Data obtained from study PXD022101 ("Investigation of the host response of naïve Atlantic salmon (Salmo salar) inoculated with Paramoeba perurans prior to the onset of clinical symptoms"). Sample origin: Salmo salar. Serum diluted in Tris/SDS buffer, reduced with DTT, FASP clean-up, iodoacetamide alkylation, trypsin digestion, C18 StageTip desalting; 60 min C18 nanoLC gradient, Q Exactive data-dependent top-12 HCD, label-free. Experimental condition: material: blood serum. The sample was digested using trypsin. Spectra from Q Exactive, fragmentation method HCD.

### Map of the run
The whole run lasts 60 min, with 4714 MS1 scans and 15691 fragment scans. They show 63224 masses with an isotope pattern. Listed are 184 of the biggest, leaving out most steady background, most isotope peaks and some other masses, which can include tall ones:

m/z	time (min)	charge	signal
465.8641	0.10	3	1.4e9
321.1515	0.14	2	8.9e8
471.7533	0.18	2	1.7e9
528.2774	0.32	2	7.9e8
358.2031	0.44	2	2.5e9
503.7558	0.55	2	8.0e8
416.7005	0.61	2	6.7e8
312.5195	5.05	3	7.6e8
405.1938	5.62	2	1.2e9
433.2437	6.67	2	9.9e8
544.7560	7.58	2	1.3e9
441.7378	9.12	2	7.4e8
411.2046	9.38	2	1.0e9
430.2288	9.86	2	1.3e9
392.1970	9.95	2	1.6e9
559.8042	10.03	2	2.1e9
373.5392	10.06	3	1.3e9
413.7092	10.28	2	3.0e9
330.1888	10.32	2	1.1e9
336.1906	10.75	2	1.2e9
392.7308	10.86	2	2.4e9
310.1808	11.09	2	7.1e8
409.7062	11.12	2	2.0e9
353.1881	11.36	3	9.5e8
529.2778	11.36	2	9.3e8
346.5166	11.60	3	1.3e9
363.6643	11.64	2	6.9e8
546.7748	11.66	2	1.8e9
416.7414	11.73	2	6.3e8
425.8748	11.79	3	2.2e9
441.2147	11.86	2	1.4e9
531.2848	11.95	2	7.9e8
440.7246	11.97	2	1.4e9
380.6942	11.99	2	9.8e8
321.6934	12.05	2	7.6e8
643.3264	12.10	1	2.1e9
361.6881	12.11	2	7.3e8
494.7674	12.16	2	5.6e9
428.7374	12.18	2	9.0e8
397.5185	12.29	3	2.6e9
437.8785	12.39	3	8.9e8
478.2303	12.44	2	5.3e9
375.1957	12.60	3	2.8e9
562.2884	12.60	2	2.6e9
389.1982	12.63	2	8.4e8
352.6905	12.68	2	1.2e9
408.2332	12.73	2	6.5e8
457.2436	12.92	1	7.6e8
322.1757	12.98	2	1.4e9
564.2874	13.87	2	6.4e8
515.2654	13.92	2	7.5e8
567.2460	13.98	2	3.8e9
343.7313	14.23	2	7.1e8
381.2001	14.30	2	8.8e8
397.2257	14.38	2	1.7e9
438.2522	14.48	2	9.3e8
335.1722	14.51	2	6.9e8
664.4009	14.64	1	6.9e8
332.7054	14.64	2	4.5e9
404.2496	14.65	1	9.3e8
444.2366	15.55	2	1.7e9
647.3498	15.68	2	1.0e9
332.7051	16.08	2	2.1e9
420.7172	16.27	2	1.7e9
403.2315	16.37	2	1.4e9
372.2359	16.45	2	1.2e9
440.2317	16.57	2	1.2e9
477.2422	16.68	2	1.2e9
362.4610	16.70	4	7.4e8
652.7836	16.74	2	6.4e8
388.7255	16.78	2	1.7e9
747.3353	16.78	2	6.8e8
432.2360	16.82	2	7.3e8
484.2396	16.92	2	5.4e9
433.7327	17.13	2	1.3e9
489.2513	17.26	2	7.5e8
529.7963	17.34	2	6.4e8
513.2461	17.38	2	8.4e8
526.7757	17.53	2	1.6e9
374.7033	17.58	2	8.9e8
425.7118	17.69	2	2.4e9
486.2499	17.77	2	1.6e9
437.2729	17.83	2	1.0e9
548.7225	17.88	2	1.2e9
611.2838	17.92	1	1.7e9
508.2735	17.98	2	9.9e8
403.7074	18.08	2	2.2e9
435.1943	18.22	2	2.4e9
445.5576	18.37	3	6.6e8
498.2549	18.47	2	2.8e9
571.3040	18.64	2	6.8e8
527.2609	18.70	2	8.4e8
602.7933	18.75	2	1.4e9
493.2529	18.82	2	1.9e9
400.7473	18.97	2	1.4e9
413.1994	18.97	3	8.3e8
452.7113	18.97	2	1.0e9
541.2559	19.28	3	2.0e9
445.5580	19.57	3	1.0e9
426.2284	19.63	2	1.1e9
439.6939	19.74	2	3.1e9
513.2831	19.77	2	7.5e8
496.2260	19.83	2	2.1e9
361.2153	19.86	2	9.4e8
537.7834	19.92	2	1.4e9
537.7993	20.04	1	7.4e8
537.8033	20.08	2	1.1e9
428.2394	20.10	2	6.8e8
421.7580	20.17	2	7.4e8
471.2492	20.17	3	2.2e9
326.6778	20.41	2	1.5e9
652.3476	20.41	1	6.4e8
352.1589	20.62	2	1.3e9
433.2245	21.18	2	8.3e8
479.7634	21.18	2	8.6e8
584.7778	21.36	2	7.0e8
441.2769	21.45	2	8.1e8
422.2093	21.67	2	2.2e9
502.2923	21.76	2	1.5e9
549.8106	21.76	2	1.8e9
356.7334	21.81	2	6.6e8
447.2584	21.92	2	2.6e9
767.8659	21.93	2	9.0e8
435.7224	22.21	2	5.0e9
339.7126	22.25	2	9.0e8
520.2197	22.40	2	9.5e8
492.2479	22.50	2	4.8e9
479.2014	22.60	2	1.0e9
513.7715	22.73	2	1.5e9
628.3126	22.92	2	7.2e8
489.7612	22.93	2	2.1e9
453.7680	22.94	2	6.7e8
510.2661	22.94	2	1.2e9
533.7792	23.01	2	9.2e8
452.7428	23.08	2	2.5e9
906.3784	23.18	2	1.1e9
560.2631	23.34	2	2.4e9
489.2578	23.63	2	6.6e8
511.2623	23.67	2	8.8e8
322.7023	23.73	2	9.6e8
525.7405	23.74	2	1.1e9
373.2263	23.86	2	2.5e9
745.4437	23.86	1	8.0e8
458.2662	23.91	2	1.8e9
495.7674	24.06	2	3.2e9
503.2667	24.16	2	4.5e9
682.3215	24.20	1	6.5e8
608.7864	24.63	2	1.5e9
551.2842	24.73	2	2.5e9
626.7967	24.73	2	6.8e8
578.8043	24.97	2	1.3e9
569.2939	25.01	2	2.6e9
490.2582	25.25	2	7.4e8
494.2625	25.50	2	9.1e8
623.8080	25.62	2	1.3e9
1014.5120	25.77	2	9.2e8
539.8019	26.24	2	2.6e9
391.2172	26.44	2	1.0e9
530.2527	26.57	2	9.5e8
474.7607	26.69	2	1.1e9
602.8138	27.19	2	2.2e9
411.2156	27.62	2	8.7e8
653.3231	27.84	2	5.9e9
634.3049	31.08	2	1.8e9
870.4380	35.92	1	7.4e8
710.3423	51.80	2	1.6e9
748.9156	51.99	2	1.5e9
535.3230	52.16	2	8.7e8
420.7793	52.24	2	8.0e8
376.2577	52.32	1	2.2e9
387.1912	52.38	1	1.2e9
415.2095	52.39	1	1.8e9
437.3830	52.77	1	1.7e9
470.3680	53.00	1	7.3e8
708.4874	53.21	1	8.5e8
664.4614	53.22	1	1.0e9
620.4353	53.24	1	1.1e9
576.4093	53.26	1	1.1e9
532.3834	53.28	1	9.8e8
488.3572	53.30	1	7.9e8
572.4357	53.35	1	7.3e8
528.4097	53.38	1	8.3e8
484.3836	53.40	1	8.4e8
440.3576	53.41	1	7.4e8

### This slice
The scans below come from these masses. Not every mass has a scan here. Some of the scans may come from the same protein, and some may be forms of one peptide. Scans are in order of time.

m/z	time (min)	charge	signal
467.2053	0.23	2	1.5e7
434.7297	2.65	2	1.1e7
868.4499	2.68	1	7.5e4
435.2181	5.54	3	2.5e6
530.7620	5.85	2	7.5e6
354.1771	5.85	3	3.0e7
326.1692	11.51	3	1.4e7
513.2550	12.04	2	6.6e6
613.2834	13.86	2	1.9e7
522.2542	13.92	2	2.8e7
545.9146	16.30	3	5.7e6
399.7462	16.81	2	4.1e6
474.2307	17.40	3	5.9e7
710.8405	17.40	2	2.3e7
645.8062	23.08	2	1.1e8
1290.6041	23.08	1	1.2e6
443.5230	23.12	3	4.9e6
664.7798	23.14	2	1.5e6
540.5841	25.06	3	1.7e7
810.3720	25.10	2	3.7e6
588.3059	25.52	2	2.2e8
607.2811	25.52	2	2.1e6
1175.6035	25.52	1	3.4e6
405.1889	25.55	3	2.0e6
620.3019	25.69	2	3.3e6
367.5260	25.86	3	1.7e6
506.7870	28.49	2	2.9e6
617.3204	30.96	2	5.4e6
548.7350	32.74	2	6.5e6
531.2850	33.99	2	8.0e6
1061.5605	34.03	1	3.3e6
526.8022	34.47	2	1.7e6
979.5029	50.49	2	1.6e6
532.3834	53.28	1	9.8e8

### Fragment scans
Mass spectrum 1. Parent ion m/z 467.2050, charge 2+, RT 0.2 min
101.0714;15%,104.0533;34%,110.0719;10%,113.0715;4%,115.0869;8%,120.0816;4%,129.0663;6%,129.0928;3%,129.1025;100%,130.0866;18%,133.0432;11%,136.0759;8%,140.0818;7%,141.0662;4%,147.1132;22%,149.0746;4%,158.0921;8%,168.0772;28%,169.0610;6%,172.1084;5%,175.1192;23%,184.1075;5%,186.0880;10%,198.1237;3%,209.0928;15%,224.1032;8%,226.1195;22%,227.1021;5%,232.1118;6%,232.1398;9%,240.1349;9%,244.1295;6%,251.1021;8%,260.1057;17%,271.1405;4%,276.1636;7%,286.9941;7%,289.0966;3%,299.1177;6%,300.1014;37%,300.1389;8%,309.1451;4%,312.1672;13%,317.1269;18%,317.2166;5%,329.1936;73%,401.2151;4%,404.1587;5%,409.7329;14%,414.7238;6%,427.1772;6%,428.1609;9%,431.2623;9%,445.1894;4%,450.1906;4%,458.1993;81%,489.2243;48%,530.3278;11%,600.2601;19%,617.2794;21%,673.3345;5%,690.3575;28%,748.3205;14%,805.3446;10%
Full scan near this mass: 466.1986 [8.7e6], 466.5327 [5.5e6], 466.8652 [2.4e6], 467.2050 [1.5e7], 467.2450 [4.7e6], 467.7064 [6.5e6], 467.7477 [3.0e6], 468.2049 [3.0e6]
Candidate: QGMQC[Carbamidomethyl]PGR (prob. 99%)
Marked peaks: 101.07 = a1 | 104.05 = M immonium | 133.04 = C(cam) immonium | 158.09 = a2 | 168.08 = b2-18 | 169.06 = b2-17 | 175.12 = y1 | 186.09 = b2 | 232.11 = internal MQ-28 | 232.14 = y2 | 260.11 = internal MQ | 289.10 = internal QC[Carbamidomethyl] | 299.12 = b3-18 | 300.10 = b3-17 | 309.15 = y5^2 | 312.17 = y3-17 | 317.13 = b3 | 329.19 = y3 | 427.18 = b4-18 | 428.16 = b4-17 | 445.19 = b4 | 458.20 = precursor-18^2 | 489.22 = y4 | 600.26 = y5-17 | 617.28 = y5 | 748.32 = y6 | 805.34 = y7

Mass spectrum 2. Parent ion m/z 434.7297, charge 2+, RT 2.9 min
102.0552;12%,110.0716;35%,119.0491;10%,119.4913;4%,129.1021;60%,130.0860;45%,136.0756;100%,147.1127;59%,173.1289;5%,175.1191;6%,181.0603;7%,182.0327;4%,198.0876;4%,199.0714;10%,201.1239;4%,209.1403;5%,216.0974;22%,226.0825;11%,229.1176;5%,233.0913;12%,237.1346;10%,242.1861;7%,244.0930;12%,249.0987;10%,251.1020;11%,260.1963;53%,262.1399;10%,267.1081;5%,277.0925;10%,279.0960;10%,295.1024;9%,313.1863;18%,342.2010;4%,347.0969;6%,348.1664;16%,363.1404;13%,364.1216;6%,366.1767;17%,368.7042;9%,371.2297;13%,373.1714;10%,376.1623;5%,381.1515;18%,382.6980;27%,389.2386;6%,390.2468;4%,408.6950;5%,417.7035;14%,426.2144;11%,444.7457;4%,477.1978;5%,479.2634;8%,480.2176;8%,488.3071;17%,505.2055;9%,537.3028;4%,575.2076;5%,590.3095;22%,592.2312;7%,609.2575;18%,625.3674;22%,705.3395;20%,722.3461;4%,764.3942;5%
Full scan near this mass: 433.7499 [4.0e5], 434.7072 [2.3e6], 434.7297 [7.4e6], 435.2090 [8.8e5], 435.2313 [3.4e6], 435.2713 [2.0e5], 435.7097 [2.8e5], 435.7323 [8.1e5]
Candidate: NEHVEIK (prob. 98%)
Marked peaks: 102.06 = E immonium | 110.07 = H immonium | 129.10 = y1-18 | 130.09 = y1-17 | 147.11 = y1 | 201.12 = internal VE-28 | 209.14 = internal HV-28 | 216.10 = a2 | 226.08 = b2-18 | 229.12 = internal VE | 237.13 = internal HV | 242.19 = y2-18 | 244.09 = b2 | 249.10 = internal EH-18 | 260.20 = y2 | 267.11 = internal EH | 313.19 = y5^2 | 342.20 = internal VEI | 348.17 = internal EHV-18 | 363.14 = b3-18 | 364.12 = b3-17 | 366.18 = internal EHV | 368.70 = y6-18^2 | 371.23 = y3-18 | 381.15 = b3 | 389.24 = y3 | 426.21 = precursor-17^2 | 479.26 = internal HVEI | 480.22 = b4 | 488.31 = y4 | 592.23 = b5-17 | 609.26 = b5 | 625.37 = y5 | 722.35 = b6

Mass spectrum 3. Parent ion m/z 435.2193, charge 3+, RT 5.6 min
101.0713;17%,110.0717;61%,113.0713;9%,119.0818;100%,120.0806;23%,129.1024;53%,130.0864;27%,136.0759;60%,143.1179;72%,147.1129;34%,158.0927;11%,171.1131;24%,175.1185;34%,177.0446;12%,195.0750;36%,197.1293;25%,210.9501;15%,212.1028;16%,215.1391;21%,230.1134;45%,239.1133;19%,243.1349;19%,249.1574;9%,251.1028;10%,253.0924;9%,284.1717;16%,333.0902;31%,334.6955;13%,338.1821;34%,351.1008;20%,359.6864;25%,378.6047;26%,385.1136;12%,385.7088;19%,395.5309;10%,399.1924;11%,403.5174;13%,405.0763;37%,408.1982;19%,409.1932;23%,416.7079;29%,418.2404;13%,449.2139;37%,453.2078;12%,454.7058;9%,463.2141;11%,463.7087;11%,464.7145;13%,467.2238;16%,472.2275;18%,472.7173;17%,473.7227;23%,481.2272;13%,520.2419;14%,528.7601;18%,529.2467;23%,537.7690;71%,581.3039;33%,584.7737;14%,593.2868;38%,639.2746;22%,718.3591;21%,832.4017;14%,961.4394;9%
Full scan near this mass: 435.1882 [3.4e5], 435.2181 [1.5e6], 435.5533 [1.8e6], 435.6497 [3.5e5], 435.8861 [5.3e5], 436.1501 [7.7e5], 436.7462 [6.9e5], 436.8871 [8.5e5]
Candidate: TQLENHYRDK (prob. 99%)
Marked peaks: 101.07 = Q immonium | 110.07 = H immonium | 129.10 = y1-18 | 130.09 = y1-17 | 136.08 = Y immonium | 147.11 = y1 | 212.10 = b2-18 | 230.11 = b2 | 359.69 = y5^2 | 416.71 = y6^2 | 418.24 = y3 | 472.23 = y7-18^2 | 472.72 = y7-17^2 | 481.23 = y7^2 | 528.76 = y8-18^2 | 537.77 = y8^2 | 581.30 = y4 | 593.29 = y9-17^2 | 718.36 = y5 | 832.40 = y6 | 961.44 = y7

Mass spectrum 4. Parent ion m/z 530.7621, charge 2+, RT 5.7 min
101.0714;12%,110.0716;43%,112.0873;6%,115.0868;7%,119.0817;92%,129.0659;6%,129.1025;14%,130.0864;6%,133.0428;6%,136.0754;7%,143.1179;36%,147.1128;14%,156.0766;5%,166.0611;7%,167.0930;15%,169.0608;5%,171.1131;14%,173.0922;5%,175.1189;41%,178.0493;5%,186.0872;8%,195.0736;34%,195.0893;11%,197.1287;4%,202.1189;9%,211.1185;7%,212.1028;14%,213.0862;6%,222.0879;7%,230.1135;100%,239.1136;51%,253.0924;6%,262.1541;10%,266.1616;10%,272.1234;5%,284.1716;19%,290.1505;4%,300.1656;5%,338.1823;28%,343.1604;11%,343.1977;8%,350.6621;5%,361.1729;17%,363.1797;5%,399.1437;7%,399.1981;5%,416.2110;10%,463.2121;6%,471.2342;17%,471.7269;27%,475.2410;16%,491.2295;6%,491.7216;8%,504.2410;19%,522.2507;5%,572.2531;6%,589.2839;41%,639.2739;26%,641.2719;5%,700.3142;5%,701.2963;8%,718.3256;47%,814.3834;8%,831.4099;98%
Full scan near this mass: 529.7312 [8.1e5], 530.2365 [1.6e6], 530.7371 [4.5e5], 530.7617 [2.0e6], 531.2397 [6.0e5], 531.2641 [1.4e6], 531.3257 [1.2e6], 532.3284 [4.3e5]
Compared with scan 3, the neutral mass is about 243.13 Da lighter. The peaks in common include scan 3's b2. Shifted by that mass: scan 3's y3 to 175.12 (y1 here), y4 to 338.18 (y2 here), y5 to 475.24 (y3 here), y6 to 589.28 (y4 here), y7 to 718.33 (y5 here).
Candidate: TQLENHYR (prob. 99%)
Marked peaks: 101.07 = Q immonium | 110.07 = H immonium | 112.09 = R-17 immonium | 136.08 = Y immonium | 175.12 = y1 | 202.12 = a2 | 212.10 = b2-18 | 213.09 = b2-17 | 230.11 = b2 | 338.18 = y2 | 343.20 = b3 | 350.66 = y5-18^2 | 416.21 = y6^2 | 471.23 = y7-18^2 | 471.73 = y7-17^2 | 475.24 = y3 | 522.25 = precursor-17^2 | 572.25 = y4-17 | 589.28 = y4 | 700.31 = y5-18 | 701.30 = y5-17 | 718.33 = y5 | 814.38 = y6-17 | 831.41 = y6

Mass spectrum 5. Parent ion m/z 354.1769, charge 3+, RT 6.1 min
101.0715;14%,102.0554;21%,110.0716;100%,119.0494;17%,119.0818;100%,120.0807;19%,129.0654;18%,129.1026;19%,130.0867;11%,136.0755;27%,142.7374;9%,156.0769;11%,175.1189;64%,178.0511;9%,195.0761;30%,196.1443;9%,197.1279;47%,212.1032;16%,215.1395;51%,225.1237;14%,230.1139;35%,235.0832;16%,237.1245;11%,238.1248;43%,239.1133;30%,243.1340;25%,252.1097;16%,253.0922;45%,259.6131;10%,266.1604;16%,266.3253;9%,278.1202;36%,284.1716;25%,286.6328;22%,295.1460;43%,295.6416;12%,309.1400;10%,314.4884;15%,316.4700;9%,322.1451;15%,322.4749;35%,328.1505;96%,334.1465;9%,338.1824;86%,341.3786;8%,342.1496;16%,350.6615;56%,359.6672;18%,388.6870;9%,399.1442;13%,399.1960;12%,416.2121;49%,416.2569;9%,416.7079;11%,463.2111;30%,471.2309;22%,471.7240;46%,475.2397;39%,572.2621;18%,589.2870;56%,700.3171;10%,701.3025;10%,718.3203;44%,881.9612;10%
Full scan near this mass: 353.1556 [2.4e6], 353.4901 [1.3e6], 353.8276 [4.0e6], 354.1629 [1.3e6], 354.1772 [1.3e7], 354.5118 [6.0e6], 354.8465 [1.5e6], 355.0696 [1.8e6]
The same neutral mass as scan 4, in a different charge state and at about the same time. Recurring here: that scan's b2, y1, y2, y3, y4, y5 and y6^2.
Candidate: TQLENHYR (prob. 99%)
Marked peaks: 101.07 = Q immonium | 102.06 = E immonium | 110.07 = H immonium | 136.08 = Y immonium | 175.12 = y1 | 212.10 = b2-18 | 215.14 = internal LE-28 | 225.12 = internal LE-18 | 230.11 = b2 | 238.12 = y3^2 | 243.13 = internal LE | 252.11 = internal NH | 286.63 = y4-17^2 | 295.15 = y4^2 | 338.18 = y2 | 350.66 = y5-18^2 | 359.67 = y5^2 | 416.21 = y6^2 | 471.23 = y7-18^2 | 471.72 = y7-17^2 | 475.24 = y3 | 572.26 = y4-17 | 589.29 = y4 | 700.32 = y5-18 | 701.30 = y5-17 | 718.32 = y5

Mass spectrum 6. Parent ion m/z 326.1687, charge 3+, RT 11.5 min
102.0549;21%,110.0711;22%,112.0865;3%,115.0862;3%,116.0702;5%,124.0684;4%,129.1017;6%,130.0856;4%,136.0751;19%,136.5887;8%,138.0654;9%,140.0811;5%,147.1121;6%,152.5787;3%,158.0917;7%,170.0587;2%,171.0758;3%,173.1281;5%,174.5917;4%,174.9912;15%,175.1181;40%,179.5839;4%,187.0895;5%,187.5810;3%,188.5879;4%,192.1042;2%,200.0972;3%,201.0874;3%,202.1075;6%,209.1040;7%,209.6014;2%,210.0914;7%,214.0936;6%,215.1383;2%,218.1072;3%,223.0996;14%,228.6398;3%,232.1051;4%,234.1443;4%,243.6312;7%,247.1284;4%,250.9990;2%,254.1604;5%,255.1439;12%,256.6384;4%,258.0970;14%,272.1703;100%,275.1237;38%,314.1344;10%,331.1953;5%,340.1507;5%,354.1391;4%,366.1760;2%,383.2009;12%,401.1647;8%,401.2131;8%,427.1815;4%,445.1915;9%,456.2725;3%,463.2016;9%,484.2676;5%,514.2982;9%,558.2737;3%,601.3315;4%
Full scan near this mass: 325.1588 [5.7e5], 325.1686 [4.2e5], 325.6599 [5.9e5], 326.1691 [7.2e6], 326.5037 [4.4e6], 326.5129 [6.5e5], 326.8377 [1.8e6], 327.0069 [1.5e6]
Candidate: HHTSLEPR (prob. 99%)
Marked peaks: 102.05 = E immonium | 110.07 = H immonium | 112.09 = R-17 immonium | 136.59 = y2^2 | 138.07 = b2^2 | 158.09 = y1-17 | 175.12 = y1 | 179.58 = b3-18^2 | 188.59 = b3^2 | 192.10 = y3-18^2 | 223.10 = b4-18^2 | 232.11 = b4^2 | 247.13 = a2 | 254.16 = y2-18 | 255.14 = y2-17 | 272.17 = y2 | 275.12 = b2 | 383.20 = y3-18 | 401.21 = y3 | 445.19 = b4-18 | 463.20 = b4 | 514.30 = y4 | 558.27 = b5-18 | 601.33 = y5

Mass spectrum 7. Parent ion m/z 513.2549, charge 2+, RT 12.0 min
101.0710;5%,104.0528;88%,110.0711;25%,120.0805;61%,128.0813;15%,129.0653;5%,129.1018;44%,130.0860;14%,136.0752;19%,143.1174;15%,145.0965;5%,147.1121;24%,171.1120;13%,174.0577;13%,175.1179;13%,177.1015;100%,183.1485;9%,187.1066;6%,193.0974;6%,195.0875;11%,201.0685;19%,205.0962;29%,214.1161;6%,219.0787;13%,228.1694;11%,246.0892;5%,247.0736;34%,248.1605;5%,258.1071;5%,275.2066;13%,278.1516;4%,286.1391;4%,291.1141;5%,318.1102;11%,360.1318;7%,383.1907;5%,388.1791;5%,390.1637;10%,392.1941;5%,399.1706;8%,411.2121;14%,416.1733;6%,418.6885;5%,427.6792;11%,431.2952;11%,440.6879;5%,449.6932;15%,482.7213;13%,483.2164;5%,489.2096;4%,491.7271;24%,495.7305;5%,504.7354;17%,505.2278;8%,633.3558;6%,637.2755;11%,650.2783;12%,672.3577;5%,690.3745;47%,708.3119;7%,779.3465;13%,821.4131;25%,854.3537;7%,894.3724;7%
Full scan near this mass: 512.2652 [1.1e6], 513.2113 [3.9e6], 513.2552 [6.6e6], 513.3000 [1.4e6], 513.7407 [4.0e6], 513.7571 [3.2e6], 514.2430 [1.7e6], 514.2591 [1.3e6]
Candidate: GFMGSDGVKK (prob. 90%)
Marked peaks: 104.05 = M immonium | 120.08 = F immonium | 129.10 = y1-18 | 130.09 = y1-17 | 147.11 = y1 | 177.10 = a2 | 205.10 = b2 | 228.17 = internal VK | 275.21 = y2 | 411.21 = y8^2 | 431.30 = y4 | 633.36 = y6 | 672.36 = y7-18 | 690.37 = y7 | 821.41 = y8
Probable second peptide in the scan: MDAAMNNMK, charge 2, m/z 513.21; its peaks: 247.07 = b2 | 278.15 = y2 | 318.11 = b3 | 392.19 = y3 | 637.28 = y5 | 708.31 = y6 | 779.35 = y7 | 894.37 = y8

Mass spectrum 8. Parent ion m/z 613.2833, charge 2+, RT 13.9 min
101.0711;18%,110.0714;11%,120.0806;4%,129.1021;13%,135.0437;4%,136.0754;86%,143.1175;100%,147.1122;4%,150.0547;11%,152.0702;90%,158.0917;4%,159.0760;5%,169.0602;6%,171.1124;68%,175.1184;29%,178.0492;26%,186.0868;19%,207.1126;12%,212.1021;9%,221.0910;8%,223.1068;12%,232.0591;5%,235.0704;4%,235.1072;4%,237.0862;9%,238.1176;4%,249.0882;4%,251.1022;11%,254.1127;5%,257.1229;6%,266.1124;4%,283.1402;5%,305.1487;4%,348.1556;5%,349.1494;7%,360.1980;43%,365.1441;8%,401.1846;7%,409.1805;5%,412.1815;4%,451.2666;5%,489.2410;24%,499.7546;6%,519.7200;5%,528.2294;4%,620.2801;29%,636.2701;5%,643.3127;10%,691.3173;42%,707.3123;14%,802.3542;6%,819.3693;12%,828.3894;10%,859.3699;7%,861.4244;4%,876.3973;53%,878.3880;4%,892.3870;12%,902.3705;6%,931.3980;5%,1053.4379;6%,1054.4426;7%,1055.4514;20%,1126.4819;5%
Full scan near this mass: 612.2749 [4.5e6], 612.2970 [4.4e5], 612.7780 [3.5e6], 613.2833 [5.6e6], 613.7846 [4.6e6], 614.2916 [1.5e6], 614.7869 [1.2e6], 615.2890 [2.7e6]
Candidate: VAYGQAM[Oxidation]EGQR (prob. 99%)
Marked peaks: 101.07 = Q immonium | 136.08 = Y immonium | 143.12 = a2 | 158.09 = y1-17 | 171.11 = b2 | 175.12 = y1 | 186.09 = internal GQ | 207.11 = internal AY-28 | 221.09 = internal YG | 235.11 = internal AY | 257.12 = internal GQA | 349.15 = internal YGQ | 360.20 = y3 | 409.18 = y7-18^2 | 489.24 = y4 | 519.72 = y9-17^2 | 528.23 = y9^2 | 636.27 = y5 | 643.31 = y6-64 | 707.31 = y6 | 828.39 = y8-64 | 892.39 = y8 | 1055.45 = y9 | 1126.48 = y10

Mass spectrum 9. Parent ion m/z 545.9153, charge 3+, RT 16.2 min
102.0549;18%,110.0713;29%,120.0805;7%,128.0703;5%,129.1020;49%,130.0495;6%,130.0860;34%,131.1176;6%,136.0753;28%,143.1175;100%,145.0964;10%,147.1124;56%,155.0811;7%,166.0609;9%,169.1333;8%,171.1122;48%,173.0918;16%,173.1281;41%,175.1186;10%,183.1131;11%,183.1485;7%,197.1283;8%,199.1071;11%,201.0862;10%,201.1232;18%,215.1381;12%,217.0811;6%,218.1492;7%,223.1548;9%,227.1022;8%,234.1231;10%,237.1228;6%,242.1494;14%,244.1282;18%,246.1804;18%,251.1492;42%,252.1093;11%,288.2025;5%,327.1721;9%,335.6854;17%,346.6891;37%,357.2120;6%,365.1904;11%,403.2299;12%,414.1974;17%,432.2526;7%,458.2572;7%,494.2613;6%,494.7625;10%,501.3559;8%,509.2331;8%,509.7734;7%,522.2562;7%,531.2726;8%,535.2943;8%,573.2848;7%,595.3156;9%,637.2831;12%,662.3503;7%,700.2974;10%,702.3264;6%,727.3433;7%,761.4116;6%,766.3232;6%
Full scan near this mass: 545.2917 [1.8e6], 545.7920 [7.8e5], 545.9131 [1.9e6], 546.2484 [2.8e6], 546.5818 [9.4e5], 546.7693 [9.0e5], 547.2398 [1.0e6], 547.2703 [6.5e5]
Candidate: AVLHNYGDEDM[Oxidation]EVK (prob. 99%)
Marked peaks: 102.05 = E immonium | 110.07 = H immonium | 129.10 = y1-18 | 130.09 = y1-17 | 136.08 = Y immonium | 143.12 = a2 | 147.11 = y1 | 171.11 = b2 | 246.18 = y2 | 357.21 = y3-18 | 365.19 = internal LHN | 458.26 = y4-64 | 522.26 = y4 | 535.29 = b5 | 573.28 = y5-64 | 637.28 = y5 | 702.33 = y6-64 | 766.32 = y6

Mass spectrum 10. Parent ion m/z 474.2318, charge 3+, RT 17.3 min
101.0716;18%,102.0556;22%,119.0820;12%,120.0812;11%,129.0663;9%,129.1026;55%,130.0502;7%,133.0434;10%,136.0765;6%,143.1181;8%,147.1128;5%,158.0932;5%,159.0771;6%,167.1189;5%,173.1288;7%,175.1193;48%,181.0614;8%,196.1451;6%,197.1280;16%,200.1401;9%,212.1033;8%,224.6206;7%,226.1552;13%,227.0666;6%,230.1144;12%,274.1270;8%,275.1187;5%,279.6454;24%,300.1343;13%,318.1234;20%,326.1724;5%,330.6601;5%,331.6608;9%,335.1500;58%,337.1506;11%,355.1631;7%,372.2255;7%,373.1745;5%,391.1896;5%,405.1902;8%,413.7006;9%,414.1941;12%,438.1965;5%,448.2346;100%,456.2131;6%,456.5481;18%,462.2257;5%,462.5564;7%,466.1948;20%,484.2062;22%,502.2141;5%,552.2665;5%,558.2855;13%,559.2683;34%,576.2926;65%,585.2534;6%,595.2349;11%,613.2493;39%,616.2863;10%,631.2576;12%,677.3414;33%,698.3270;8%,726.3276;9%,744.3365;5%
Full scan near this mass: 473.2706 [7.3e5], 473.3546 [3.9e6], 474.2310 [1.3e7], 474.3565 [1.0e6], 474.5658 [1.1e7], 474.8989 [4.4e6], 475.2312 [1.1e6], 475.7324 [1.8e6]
Candidate: EDKEELTQIC[Carbamidomethyl]R (prob. 90%)
Marked peaks: 101.07 = Q immonium | 102.06 = a1 | 133.04 = C(cam) immonium | 158.09 = y1-17 | 175.12 = y1 | 212.10 = internal TQ-18 | 224.62 = y3^2 | 227.07 = b2-18 | 230.11 = internal TQ | 318.12 = y2-17 | 330.66 = y5-17^2 | 335.15 = y2 | 355.16 = b3-18 | 373.17 = b3 | 414.19 = b7-18^2 | 448.23 = y3 | 484.21 = b4-18 | 502.21 = b4 | 558.29 = y4-18 | 559.27 = y4-17 | 576.29 = y4 | 613.25 = b5-18 | 631.26 = b5 | 677.34 = y5 | 726.33 = b6-18 | 744.34 = b6

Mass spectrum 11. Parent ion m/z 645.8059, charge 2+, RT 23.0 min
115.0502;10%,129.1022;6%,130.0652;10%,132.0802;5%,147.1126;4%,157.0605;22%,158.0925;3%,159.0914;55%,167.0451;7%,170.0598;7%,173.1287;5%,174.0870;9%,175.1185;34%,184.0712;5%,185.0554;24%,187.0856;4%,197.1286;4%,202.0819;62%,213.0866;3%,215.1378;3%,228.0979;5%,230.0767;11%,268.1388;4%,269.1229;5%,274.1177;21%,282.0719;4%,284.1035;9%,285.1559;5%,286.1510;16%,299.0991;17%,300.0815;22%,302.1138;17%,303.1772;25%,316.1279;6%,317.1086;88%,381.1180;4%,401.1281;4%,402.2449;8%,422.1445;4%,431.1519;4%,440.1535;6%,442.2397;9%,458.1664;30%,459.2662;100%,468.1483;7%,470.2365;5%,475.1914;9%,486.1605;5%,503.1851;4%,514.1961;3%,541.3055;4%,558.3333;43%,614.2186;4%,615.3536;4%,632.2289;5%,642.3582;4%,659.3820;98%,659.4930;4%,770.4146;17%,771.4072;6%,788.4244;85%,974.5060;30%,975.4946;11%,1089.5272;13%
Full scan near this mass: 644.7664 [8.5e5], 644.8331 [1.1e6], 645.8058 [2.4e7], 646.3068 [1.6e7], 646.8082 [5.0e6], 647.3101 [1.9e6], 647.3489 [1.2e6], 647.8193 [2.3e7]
Candidate: SNDWETVGVQR (prob. 99%)
Marked peaks: 158.09 = y1-17 | 159.09 = W immonium | 174.09 = a2 | 175.12 = y1 | 184.07 = b2-18 | 185.06 = b2-17 | 202.08 = b2 | 230.08 = internal ND | 274.12 = internal DW-28 | 285.16 = internal GVQ | 286.15 = y2-17 | 299.10 = b3-18 | 300.08 = b3-17 | 302.11 = internal DW | 303.18 = y2 | 316.13 = internal WE | 317.11 = b3 | 402.24 = y3 | 431.15 = internal DWE | 442.24 = y4-17 | 459.27 = y4 | 475.19 = a4 | 486.16 = b4-17 | 503.19 = b4 | 541.31 = y5-17 | 558.33 = y5 | 614.22 = b5-18 | 632.23 = b5 | 642.36 = y6-17 | 659.38 = y6 | 770.41 = y7-18 | 788.42 = y7 | 974.51 = y8 | 1089.53 = y9

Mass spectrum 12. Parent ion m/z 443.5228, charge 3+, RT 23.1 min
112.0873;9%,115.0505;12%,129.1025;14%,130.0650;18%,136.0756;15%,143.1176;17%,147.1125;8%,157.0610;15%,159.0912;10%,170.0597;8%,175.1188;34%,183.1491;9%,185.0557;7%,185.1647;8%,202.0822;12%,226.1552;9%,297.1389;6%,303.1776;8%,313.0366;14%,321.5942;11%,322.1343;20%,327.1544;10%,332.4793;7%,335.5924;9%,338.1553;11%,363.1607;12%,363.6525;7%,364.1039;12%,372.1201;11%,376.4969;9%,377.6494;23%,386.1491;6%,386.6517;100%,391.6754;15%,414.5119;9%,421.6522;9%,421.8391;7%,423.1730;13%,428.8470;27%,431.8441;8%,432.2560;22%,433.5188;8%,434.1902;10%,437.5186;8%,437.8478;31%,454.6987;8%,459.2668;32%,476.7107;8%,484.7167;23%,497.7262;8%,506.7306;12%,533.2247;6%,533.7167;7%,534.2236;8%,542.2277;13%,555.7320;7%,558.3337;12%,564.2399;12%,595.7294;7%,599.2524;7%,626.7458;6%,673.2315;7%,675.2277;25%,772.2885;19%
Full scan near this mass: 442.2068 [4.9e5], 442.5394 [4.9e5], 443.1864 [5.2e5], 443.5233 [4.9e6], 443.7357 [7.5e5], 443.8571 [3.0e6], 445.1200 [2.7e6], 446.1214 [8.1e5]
Relative to scan 11, the neutral mass is about 37.95 Da heavier. Shared peaks include scan 11's b2, y1, y2, y4 and y5.
Candidate: SNDWETVGVQR, carrying a calcium ion in place of two protons (+37.947 Da) at an undetermined site (prob. 90%)
Marked peaks: 112.09 = R-17 immonium | 159.09 = W immonium | 175.12 = y1 | 185.06 = b2-17 | 202.08 = b2 | 303.18 = y2 | 338.16 = y8^3 | 376.50 = y9^3 | 414.51 = y10^3 | 437.52 = precursor-18^3 | 437.85 = precursor-17^3 | 459.27 = y4 | 497.73 = y8-18^2 | 506.73 = y8^2 | 555.73 = y9-17^2 | 558.33 = y5 | 564.24 = y9^2

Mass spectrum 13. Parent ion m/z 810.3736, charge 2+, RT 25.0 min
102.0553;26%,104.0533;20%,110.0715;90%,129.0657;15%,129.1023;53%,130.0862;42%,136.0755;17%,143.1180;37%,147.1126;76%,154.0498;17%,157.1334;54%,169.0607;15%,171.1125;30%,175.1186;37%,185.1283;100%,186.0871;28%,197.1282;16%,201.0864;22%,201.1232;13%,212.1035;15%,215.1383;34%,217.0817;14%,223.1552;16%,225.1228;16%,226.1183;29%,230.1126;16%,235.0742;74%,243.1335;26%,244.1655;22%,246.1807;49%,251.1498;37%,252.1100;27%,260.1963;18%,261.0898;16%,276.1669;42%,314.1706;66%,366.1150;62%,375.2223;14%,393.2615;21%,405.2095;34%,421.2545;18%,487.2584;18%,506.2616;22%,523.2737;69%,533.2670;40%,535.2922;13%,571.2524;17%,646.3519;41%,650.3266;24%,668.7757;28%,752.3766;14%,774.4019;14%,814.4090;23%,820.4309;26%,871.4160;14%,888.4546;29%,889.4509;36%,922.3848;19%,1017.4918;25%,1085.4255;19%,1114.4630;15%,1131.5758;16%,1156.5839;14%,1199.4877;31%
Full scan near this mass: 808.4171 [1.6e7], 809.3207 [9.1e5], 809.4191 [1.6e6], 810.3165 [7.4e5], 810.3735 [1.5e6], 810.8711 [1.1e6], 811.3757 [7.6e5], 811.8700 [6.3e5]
Compared with scan 9, the neutral mass is about 15.99 Da lighter. Recurring here: that scan's b2, b5, y1 and y2. Shifted by that mass: that scan's y4 to 506.26.
Candidate: AVLHNYGDEDMEVK (prob. 99%)
Marked peaks: 102.06 = E immonium | 104.05 = M immonium | 110.07 = H immonium | 129.10 = y1-18 | 130.09 = y1-17 | 136.08 = Y immonium | 143.12 = a2 | 147.11 = y1 | 171.11 = b2 | 246.18 = y2 | 375.22 = y3 | 393.26 = a4 | 421.25 = b4 | 506.26 = y4 | 535.29 = b5 | 668.78 = y11^2 | 922.38 = y8 | 1199.49 = y10

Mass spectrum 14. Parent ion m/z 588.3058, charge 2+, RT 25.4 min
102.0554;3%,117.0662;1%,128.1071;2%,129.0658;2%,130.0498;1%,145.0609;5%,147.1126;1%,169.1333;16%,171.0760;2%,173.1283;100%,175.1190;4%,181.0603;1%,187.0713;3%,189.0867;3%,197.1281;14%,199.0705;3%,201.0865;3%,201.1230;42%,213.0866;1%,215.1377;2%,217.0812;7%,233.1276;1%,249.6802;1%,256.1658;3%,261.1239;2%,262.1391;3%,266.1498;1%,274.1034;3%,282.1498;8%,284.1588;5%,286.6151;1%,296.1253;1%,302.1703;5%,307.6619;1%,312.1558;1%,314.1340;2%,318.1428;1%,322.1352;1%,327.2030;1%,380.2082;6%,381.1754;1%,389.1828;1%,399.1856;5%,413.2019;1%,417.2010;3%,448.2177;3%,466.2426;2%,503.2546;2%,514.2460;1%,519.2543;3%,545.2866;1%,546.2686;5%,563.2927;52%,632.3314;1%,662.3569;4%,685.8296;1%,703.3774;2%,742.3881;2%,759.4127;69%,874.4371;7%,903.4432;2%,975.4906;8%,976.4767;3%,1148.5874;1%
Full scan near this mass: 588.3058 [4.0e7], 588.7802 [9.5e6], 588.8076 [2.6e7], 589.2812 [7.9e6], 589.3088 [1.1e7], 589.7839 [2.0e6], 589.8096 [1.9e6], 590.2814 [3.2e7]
Candidate: SLTDPVPYGAR (prob. 99%)
Marked peaks: 129.07 = internal GA | 169.13 = internal PV-28 | 173.13 = a2 | 175.12 = y1 | 189.09 = internal TD-28 | 197.13 = internal PV | 199.07 = internal TD-18 | 201.12 = b2 | 213.09 = internal DP | 215.14 = internal LT | 217.08 = internal TD | 233.13 = internal PY-28 | 261.12 = internal PY | 282.15 = y5^2 | 284.16 = b3-18 | 296.13 = internal TDP-18 | 302.17 = b3 | 312.16 = internal DPV | 314.13 = internal TDP | 318.14 = internal PYG | 380.21 = y7^2 | 389.18 = internal PYGA | 399.19 = b4-18 | 413.20 = internal TDPV | 417.20 = b4 | 466.24 = y4 | 514.25 = b5 | 546.27 = y5-17 | 563.29 = y5 | 662.36 = y6 | 742.39 = y7-17 | 759.41 = y7 | 874.44 = y8 | 975.49 = y9
Probable second peptide in the scan: SGEAEALAWDK, charge 2, m/z 588.78; its peaks: 145.06 = b2 | 147.11 = y1 | 262.14 = y2 | 274.10 = b3 | 448.22 = y3 | 519.25 = y4 | 703.38 = y6

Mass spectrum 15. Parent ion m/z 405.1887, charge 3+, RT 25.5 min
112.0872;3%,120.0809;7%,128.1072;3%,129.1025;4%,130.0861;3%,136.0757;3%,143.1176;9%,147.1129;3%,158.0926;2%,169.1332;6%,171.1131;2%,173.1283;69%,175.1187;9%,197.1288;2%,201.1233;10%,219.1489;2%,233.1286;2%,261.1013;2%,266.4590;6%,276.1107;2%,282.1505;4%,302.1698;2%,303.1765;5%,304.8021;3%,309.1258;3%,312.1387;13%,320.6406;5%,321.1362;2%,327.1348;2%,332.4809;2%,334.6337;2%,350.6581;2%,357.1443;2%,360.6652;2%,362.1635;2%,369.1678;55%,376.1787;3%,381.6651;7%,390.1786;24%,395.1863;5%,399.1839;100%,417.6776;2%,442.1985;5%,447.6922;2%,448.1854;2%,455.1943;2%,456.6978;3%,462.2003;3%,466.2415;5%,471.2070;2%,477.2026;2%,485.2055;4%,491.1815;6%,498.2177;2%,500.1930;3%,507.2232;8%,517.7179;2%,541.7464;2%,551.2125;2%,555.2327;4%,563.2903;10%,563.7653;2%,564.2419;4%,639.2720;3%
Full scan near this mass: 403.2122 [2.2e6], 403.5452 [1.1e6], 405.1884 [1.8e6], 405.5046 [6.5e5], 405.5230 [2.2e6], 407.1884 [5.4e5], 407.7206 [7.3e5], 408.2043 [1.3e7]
Compared with scan 14, this peptide measures about 37.95 Da heavier. Shared peaks include scan 14's b2, b3, y1, y4, y5 and y5^2.
Candidate: SLTDPVPYGAR and a calcium ion in place of two protons (+37.947 Da), position not fixed by the fragments (prob. 90%)
Marked peaks: 112.09 = R-17 immonium | 136.08 = Y immonium | 158.09 = y1-17 | 169.13 = internal PV-28 | 173.13 = a2 | 175.12 = y1 | 197.13 = internal PV | 201.12 = b2 | 282.15 = y5^2 | 302.17 = b3 | 303.18 = y3 | 304.80 = y8^3 | 376.18 = y10^3 | 399.18 = precursor-18^3 | 447.69 = y8-18^2 | 448.19 = y8-17^2 | 456.70 = y8^2 | 466.24 = y4 | 498.22 = y9-18^2 | 507.22 = y9^2 | 563.29 = y5 | 563.77 = y10^2

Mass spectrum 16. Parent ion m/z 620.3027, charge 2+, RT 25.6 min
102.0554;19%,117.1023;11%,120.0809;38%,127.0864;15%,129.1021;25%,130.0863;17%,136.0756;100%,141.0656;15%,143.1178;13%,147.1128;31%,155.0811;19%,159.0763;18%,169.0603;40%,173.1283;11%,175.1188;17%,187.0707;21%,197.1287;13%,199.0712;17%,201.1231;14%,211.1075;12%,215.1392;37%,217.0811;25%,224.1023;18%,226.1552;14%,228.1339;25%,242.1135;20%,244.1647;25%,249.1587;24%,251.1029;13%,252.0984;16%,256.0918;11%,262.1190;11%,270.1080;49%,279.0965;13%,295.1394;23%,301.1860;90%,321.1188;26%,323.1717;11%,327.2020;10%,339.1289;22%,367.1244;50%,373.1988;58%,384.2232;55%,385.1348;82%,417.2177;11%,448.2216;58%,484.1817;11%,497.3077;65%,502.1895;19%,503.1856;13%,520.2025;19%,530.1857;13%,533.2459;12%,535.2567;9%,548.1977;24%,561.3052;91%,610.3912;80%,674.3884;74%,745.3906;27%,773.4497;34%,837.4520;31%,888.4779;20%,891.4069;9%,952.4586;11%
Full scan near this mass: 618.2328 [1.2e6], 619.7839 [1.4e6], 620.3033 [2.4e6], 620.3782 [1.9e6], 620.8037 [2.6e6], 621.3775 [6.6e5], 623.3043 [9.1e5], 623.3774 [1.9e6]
Candidate: EGTDYLIM[Oxidation]GPK (prob. 90%)
Marked peaks: 102.06 = a1 | 127.09 = internal GP-28 | 129.10 = y1-18 | 130.09 = y1-17 | 136.08 = Y immonium | 147.11 = y1 | 155.08 = internal GP | 159.08 = a2 | 169.06 = b2-18 | 187.07 = b2 | 199.07 = internal TD-18 | 217.08 = internal TD | 226.16 = y2-18 | 244.16 = y2 | 251.10 = internal DY-28 | 270.11 = b3-18 | 279.10 = internal DY | 301.19 = y3 | 384.22 = y4-64 | 385.13 = b4-18 | 448.22 = y4 | 497.31 = y5-64 | 548.20 = b5-18 | 561.31 = y5 | 610.39 = y6-64 | 674.39 = y6 | 773.45 = y7-64 | 837.45 = y7 | 888.48 = y8-64

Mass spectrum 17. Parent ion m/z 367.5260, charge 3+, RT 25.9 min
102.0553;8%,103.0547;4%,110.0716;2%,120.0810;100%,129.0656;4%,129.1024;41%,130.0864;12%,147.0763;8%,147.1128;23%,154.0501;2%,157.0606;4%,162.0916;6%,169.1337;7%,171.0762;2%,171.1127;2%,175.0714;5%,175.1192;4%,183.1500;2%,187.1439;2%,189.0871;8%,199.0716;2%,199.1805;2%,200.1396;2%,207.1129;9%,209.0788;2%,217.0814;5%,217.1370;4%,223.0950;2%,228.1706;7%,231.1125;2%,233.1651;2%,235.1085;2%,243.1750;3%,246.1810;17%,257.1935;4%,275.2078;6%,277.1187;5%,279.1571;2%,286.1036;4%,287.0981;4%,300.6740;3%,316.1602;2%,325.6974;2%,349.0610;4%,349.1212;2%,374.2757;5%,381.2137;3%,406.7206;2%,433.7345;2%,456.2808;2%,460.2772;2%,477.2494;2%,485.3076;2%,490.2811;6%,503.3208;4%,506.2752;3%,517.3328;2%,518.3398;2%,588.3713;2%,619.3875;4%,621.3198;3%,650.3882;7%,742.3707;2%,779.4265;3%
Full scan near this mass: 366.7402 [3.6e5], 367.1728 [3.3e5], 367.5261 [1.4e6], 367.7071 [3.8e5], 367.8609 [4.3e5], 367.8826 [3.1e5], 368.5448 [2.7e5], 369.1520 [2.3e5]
Candidate: FSSEFEVKK (prob. 99%)
Marked peaks: 102.06 = E immonium | 120.08 = F immonium | 129.10 = y1-18 | 130.09 = y1-17 | 147.08 = internal SS-28 | 147.11 = y1 | 157.06 = internal SS-18 | 175.07 = internal SS | 189.09 = internal SE-28 | 199.07 = internal SE-18 | 207.11 = a2 | 217.08 = internal SE | 228.17 = internal VK | 235.11 = b2 | 275.21 = y2 | 277.12 = internal EF | 325.70 = y5^2 | 374.28 = y3 | 381.21 = y6-18^2 | 433.73 = y7^2 | 477.25 = y8^2 | 485.31 = y4-18 | 503.32 = y4 | 650.39 = y5 | 779.43 = y6

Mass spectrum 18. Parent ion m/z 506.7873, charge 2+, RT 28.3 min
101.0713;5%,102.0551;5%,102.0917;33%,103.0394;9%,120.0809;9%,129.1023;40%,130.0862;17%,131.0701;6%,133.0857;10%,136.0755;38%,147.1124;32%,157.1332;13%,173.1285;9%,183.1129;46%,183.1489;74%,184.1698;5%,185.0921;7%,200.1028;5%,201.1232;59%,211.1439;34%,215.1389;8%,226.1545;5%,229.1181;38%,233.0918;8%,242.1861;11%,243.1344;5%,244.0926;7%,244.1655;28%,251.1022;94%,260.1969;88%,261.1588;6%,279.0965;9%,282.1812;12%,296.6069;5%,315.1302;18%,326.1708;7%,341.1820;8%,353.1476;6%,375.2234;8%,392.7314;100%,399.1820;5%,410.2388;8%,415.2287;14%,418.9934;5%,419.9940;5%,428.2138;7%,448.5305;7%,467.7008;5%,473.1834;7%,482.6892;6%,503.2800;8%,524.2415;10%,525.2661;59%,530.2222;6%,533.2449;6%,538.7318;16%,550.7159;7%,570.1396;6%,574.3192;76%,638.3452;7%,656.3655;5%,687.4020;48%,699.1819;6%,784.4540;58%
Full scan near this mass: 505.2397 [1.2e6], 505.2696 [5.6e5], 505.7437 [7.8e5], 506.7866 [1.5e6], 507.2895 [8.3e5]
Candidate: LDPLAQDLK (prob. 99%)
Marked peaks: 101.07 = Q immonium | 129.10 = y1-18 | 130.09 = y1-17 | 147.11 = y1 | 183.15 = internal PL-28 | 200.10 = internal AQ | 201.12 = a2 | 211.14 = internal PL | 229.12 = b2 | 242.19 = y2-18 | 244.09 = internal QD | 260.20 = y2 | 282.18 = internal PLA | 315.13 = internal AQD | 326.17 = b3 | 375.22 = y3 | 392.73 = y7^2 | 410.24 = internal PLAQ | 428.21 = internal LAQD | 503.28 = y4 | 525.27 = internal PLAQD | 574.32 = y5 | 638.35 = b6 | 687.40 = y6 | 784.45 = y7

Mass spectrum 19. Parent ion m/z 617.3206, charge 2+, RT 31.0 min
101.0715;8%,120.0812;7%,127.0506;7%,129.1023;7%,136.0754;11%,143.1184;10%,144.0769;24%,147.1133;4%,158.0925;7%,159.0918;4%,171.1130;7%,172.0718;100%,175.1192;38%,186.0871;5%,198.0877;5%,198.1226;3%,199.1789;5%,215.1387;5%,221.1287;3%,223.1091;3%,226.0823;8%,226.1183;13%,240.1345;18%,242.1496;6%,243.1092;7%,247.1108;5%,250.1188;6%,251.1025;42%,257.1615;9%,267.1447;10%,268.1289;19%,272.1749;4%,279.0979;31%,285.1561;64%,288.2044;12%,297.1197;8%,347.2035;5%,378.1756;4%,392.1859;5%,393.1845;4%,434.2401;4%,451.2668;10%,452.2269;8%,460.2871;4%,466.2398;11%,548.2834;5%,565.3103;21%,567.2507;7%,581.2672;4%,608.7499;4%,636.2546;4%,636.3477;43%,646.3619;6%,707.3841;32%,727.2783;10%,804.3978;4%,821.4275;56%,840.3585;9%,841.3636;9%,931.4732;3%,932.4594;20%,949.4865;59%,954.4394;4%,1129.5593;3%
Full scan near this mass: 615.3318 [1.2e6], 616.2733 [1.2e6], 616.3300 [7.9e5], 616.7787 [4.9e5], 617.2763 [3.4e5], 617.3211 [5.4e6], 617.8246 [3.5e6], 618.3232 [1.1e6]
Candidate: NGIQNAANYLR (prob. 99%)
Marked peaks: 101.07 = Q immonium | 136.08 = Y immonium | 143.12 = internal GI-28 | 144.08 = a2 | 158.09 = y1-17 | 171.11 = internal GI | 172.07 = b2 | 175.12 = y1 | 186.09 = internal NA | 242.15 = internal IQ | 243.11 = internal QN | 257.16 = a3 | 267.14 = b3-18 | 268.13 = b3-17 | 285.16 = b3 | 288.20 = y2 | 434.24 = y3-17 | 451.27 = y3 | 548.28 = y4-17 | 565.31 = y4 | 581.27 = b6-17 | 636.35 = y5 | 707.38 = y6 | 804.40 = y7-17 | 821.43 = y7 | 932.46 = y8-17 | 949.49 = y8

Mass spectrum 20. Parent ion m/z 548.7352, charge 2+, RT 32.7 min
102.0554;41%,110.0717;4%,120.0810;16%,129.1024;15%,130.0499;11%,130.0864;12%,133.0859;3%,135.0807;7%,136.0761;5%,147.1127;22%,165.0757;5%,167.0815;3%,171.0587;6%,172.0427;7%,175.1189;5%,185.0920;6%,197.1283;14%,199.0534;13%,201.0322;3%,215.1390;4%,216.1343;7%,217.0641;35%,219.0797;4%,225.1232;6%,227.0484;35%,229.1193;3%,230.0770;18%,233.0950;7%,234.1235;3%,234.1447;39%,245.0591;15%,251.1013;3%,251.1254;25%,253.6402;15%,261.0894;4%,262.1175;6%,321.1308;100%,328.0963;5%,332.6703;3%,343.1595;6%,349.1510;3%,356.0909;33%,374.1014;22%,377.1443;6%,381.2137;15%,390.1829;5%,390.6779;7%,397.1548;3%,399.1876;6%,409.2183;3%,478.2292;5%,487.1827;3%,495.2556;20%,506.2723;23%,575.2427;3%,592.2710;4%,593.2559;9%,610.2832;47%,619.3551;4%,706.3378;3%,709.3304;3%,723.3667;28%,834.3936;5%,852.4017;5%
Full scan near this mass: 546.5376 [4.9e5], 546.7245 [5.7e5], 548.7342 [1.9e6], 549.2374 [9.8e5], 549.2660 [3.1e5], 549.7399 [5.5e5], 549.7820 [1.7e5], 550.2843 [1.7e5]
Candidate: C[Pyro-carbamidomethyl]TELDNFSK (prob. 75%); something unlisted (prob. 25%)
Marked peaks: 102.06 = E immonium | 120.08 = F immonium | 129.10 = y1-18 | 130.09 = y1-17 | 147.11 = y1 | 216.13 = y2-18 | 217.06 = a2 | 227.05 = b2-18 | 229.12 = internal LD | 230.08 = internal DN | 234.12 = internal NF-28 | 234.14 = y2 | 245.06 = b2 | 262.12 = internal NF | 343.16 = internal LDN | 349.15 = internal NFS | 356.09 = b3-18 | 374.10 = b3 | 377.14 = internal DNF | 381.21 = y3 | 478.23 = y4-17 | 487.18 = b4 | 495.26 = y4 | 592.27 = y5-18 | 593.26 = y5-17 | 610.28 = y5 | 706.34 = y6-17 | 723.37 = y6 | 834.39 = y7-18 | 852.40 = y7

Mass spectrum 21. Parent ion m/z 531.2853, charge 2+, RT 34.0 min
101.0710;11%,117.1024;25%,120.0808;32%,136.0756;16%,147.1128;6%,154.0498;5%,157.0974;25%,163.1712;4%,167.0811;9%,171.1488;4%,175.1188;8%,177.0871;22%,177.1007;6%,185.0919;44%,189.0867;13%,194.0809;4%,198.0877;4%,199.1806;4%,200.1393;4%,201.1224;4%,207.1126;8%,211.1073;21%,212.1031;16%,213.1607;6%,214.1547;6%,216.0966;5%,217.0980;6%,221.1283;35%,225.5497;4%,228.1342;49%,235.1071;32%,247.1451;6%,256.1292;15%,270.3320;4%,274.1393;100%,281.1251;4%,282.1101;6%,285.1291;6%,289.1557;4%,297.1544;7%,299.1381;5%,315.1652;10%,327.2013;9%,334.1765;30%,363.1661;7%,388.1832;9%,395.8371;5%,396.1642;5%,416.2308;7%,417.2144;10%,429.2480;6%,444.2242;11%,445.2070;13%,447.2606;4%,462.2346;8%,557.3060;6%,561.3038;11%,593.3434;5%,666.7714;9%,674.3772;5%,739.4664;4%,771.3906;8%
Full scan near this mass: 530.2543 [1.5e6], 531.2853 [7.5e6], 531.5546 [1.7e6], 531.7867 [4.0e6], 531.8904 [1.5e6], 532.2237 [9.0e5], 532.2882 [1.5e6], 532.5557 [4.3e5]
Candidate: VQSFVLNPSA (prob. 99%)
Marked peaks: 101.07 = Q immonium | 120.08 = F immonium | 157.10 = internal PS-28 | 167.08 = internal PS-18 | 177.09 = y2 | 185.09 = internal PS | 198.09 = internal QS-18 | 200.14 = a2 | 207.11 = internal SF-28 | 211.11 = b2-17 | 212.10 = internal NP | 213.16 = internal VL | 216.10 = internal QS | 217.10 = internal SF-18 | 228.13 = b2 | 235.11 = internal SF | 247.15 = internal FV | 256.13 = y3-18 | 274.14 = y3 | 297.15 = b3-18 | 315.17 = b3 | 327.20 = internal VLN | 334.18 = internal SFV | 363.17 = internal QSF | 388.18 = y4 | 444.22 = b4-18 | 445.21 = b4-17 | 447.26 = internal SFVL | 462.23 = b4 | 561.30 = b5

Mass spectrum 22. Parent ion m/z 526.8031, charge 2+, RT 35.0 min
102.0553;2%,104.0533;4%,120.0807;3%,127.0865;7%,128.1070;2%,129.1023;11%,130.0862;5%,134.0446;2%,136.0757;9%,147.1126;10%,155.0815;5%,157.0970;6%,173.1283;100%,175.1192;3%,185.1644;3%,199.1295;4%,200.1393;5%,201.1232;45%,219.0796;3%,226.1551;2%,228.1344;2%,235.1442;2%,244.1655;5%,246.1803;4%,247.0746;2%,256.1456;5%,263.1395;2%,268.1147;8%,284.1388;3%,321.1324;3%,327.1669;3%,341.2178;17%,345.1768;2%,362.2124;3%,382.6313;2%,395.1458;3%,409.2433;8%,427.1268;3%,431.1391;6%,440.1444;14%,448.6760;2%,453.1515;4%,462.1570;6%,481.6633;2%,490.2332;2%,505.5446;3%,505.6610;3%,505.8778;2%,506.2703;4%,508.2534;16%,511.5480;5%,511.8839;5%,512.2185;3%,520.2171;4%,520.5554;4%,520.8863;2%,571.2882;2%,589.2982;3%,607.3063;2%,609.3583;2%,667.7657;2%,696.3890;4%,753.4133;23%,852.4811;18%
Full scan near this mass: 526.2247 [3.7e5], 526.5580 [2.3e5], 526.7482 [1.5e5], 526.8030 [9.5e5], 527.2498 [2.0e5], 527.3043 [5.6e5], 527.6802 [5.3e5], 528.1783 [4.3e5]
Candidate: SLVGSSIYVK (prob. 99%)
Marked peaks: 129.10 = y1-18 | 130.09 = y1-17 | 136.08 = Y immonium | 147.11 = y1 | 157.10 = internal VG | 173.13 = a2 | 201.12 = b2 | 235.14 = internal YV-28 | 246.18 = y2 | 263.14 = internal YV | 345.18 = internal GSSI | 409.24 = y3 | 609.36 = y5 | 696.39 = y6 | 753.41 = y7 | 852.48 = y8

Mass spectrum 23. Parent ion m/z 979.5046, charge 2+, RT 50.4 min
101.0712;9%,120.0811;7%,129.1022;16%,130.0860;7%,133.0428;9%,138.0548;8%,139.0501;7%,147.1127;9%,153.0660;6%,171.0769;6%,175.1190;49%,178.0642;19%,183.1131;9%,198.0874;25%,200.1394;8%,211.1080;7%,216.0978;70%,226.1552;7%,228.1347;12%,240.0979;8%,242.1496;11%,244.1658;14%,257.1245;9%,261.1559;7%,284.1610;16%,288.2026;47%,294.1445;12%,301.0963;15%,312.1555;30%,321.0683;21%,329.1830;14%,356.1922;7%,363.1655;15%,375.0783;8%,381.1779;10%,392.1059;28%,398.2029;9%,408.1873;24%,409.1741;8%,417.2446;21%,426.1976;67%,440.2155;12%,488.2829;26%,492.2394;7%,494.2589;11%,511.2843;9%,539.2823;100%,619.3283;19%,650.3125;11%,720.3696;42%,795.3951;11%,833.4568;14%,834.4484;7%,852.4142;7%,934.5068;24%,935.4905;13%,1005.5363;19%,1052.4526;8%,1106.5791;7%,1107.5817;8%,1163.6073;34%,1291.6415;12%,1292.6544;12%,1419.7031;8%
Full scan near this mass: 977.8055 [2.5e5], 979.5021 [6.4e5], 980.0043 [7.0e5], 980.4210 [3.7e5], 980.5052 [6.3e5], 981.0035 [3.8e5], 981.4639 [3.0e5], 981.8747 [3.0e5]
Candidate: [Gln->pyro-Glu]-QVTNLQQGTATLTMAEIR (prob. 99%)
Marked peaks: 101.07 = Q immonium | 175.12 = y1 | 183.11 = a2 | 198.09 = internal TN-18 | 200.14 = internal NL-28 | 211.11 = b2 | 216.10 = internal TN | 228.13 = internal NL | 242.15 = internal LQ | 257.12 = internal QQ | 284.16 = a3 | 288.20 = y2 | 294.14 = b3-18 | 312.16 = b3 | 329.18 = internal TNL | 356.19 = internal NLQ | 398.20 = a4 | 408.19 = b4-18 | 409.17 = b4-17 | 417.24 = y3 | 426.20 = b4 | 488.28 = y4 | 511.28 = a5 | 539.28 = b5 | 619.33 = y5 | 650.31 = b6-17 | 720.37 = y6 | 795.40 = b7 | 833.46 = y7 | 852.41 = b8 | 934.51 = y8 | 1005.54 = y9 | 1106.58 = y10 | 1107.58 = y10 M+1 | 1163.61 = y11

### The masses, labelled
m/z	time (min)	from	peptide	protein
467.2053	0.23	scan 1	QGMQC[Carbamidomethyl]PGR	Venom factor isoform X1 (A0ABM3DZ83)
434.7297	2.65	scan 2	NEHVEIK	Venom factor isoform X1 (A0ABM3DZ83)
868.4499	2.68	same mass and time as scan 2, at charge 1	NEHVEIK	Venom factor isoform X1 (A0ABM3DZ83)
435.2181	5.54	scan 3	TQLENHYRDK	Venom factor isoform X1 (A0ABM3DZ83)
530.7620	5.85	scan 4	TQLENHYR	Venom factor isoform X1 (A0ABM3DZ83)
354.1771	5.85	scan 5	TQLENHYR	Venom factor isoform X1 (A0ABM3DZ83)
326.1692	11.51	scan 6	HHTSLEPR	Venom factor isoform X1 (A0ABM3DZ83)
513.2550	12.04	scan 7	GFMGSDGVKK	Venom factor isoform X1 (A0ABM3DZ83)
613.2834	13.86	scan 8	VAYGQAM[Oxidation]EGQR	Venom factor isoform X1 (A0ABM3DZ83)
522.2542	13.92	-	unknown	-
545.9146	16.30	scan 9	AVLHNYGDEDM[Oxidation]EVK	Venom factor isoform X1 (A0ABM3DZ83)
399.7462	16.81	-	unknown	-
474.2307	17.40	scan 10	EDKEELTQIC[Carbamidomethyl]R	Venom factor isoform X1 (A0ABM3DZ83)
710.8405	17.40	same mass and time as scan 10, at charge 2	EDKEELTQIC[Carbamidomethyl]R	Venom factor isoform X1 (A0ABM3DZ83)
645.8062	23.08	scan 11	SNDWETVGVQR	Venom factor isoform X1 (A0ABM3DZ83)
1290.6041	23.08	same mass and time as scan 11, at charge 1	SNDWETVGVQR	Venom factor isoform X1 (A0ABM3DZ83)
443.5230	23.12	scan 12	SNDWETVGVQR with a calcium ion in place of two protons (+37.947 Da); the site is not settled	Venom factor isoform X1 (A0ABM3DZ83)
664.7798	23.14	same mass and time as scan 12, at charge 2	SNDWETVGVQR and a calcium ion in place of two protons (+37.947 Da), position not fixed by the fragments	Venom factor isoform X1 (A0ABM3DZ83)
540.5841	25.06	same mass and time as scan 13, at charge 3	AVLHNYGDEDMEVK	Venom factor isoform X1 (A0ABM3DZ83)
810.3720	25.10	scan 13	AVLHNYGDEDMEVK	Venom factor isoform X1 (A0ABM3DZ83)
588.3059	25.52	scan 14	SLTDPVPYGAR	Venom factor isoform X1 (A0ABM3DZ83)
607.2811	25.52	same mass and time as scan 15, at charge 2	SLTDPVPYGAR with a calcium ion in place of two protons (+37.947 Da); the site is not settled	Venom factor isoform X1 (A0ABM3DZ83)
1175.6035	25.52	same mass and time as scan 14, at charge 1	SLTDPVPYGAR	Venom factor isoform X1 (A0ABM3DZ83)
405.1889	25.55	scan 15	SLTDPVPYGAR with a calcium ion in place of two protons (+37.947 Da) (unlocalised)	Venom factor isoform X1 (A0ABM3DZ83)
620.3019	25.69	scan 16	EGTDYLIM[Oxidation]GPK	Venom factor isoform X1 (A0ABM3DZ83)
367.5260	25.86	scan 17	FSSEFEVKK	Venom factor isoform X1 (A0ABM3DZ83)
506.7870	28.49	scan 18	LDPLAQDLK	APOA4
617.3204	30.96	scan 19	NGIQNAANYLR	Venom factor isoform X1 (A0ABM3DZ83)
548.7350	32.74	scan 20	C[Pyro-carbamidomethyl]TELDNFSK (uncertain)	Venom factor isoform X1 (A0ABM3DZ83), if the peptide is right
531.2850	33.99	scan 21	VQSFVLNPSA	Venom factor isoform X1 (A0ABM3DZ83)
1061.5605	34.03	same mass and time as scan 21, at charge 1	VQSFVLNPSA	Venom factor isoform X1 (A0ABM3DZ83)
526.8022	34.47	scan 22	SLVGSSIYVK	Venom factor isoform X1 (A0ABM3DZ83)
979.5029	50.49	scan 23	[Gln->pyro-Glu]-QVTNLQQGTATLTMAEIR	Venom factor isoform X1 (A0ABM3DZ83)
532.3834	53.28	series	probably a PEG-type polymer or detergent, in a series 44.026 Da apart in neutral mass	-

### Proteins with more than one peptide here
- Scans 1, 2, 3, 4, 5, 6, 7, 8, 9, 10, 11, 12, 13, 14, 15, 16, 17, 19, 21, 22 and 23: 17 peptides of Venom factor isoform X1 (LOC106592053, A0ABM3DZ83). These scans cover residues 60-67, 262-270, 332-349, 357-366, 695-702, 716-725, 831-841, 946-966, 1020-1029, 1043-1052, 1133-1143, 1272-1282, 1603-1613, 1629-1639 and 1704-1714 of its 1774 residues. Scan 20 may belong here too.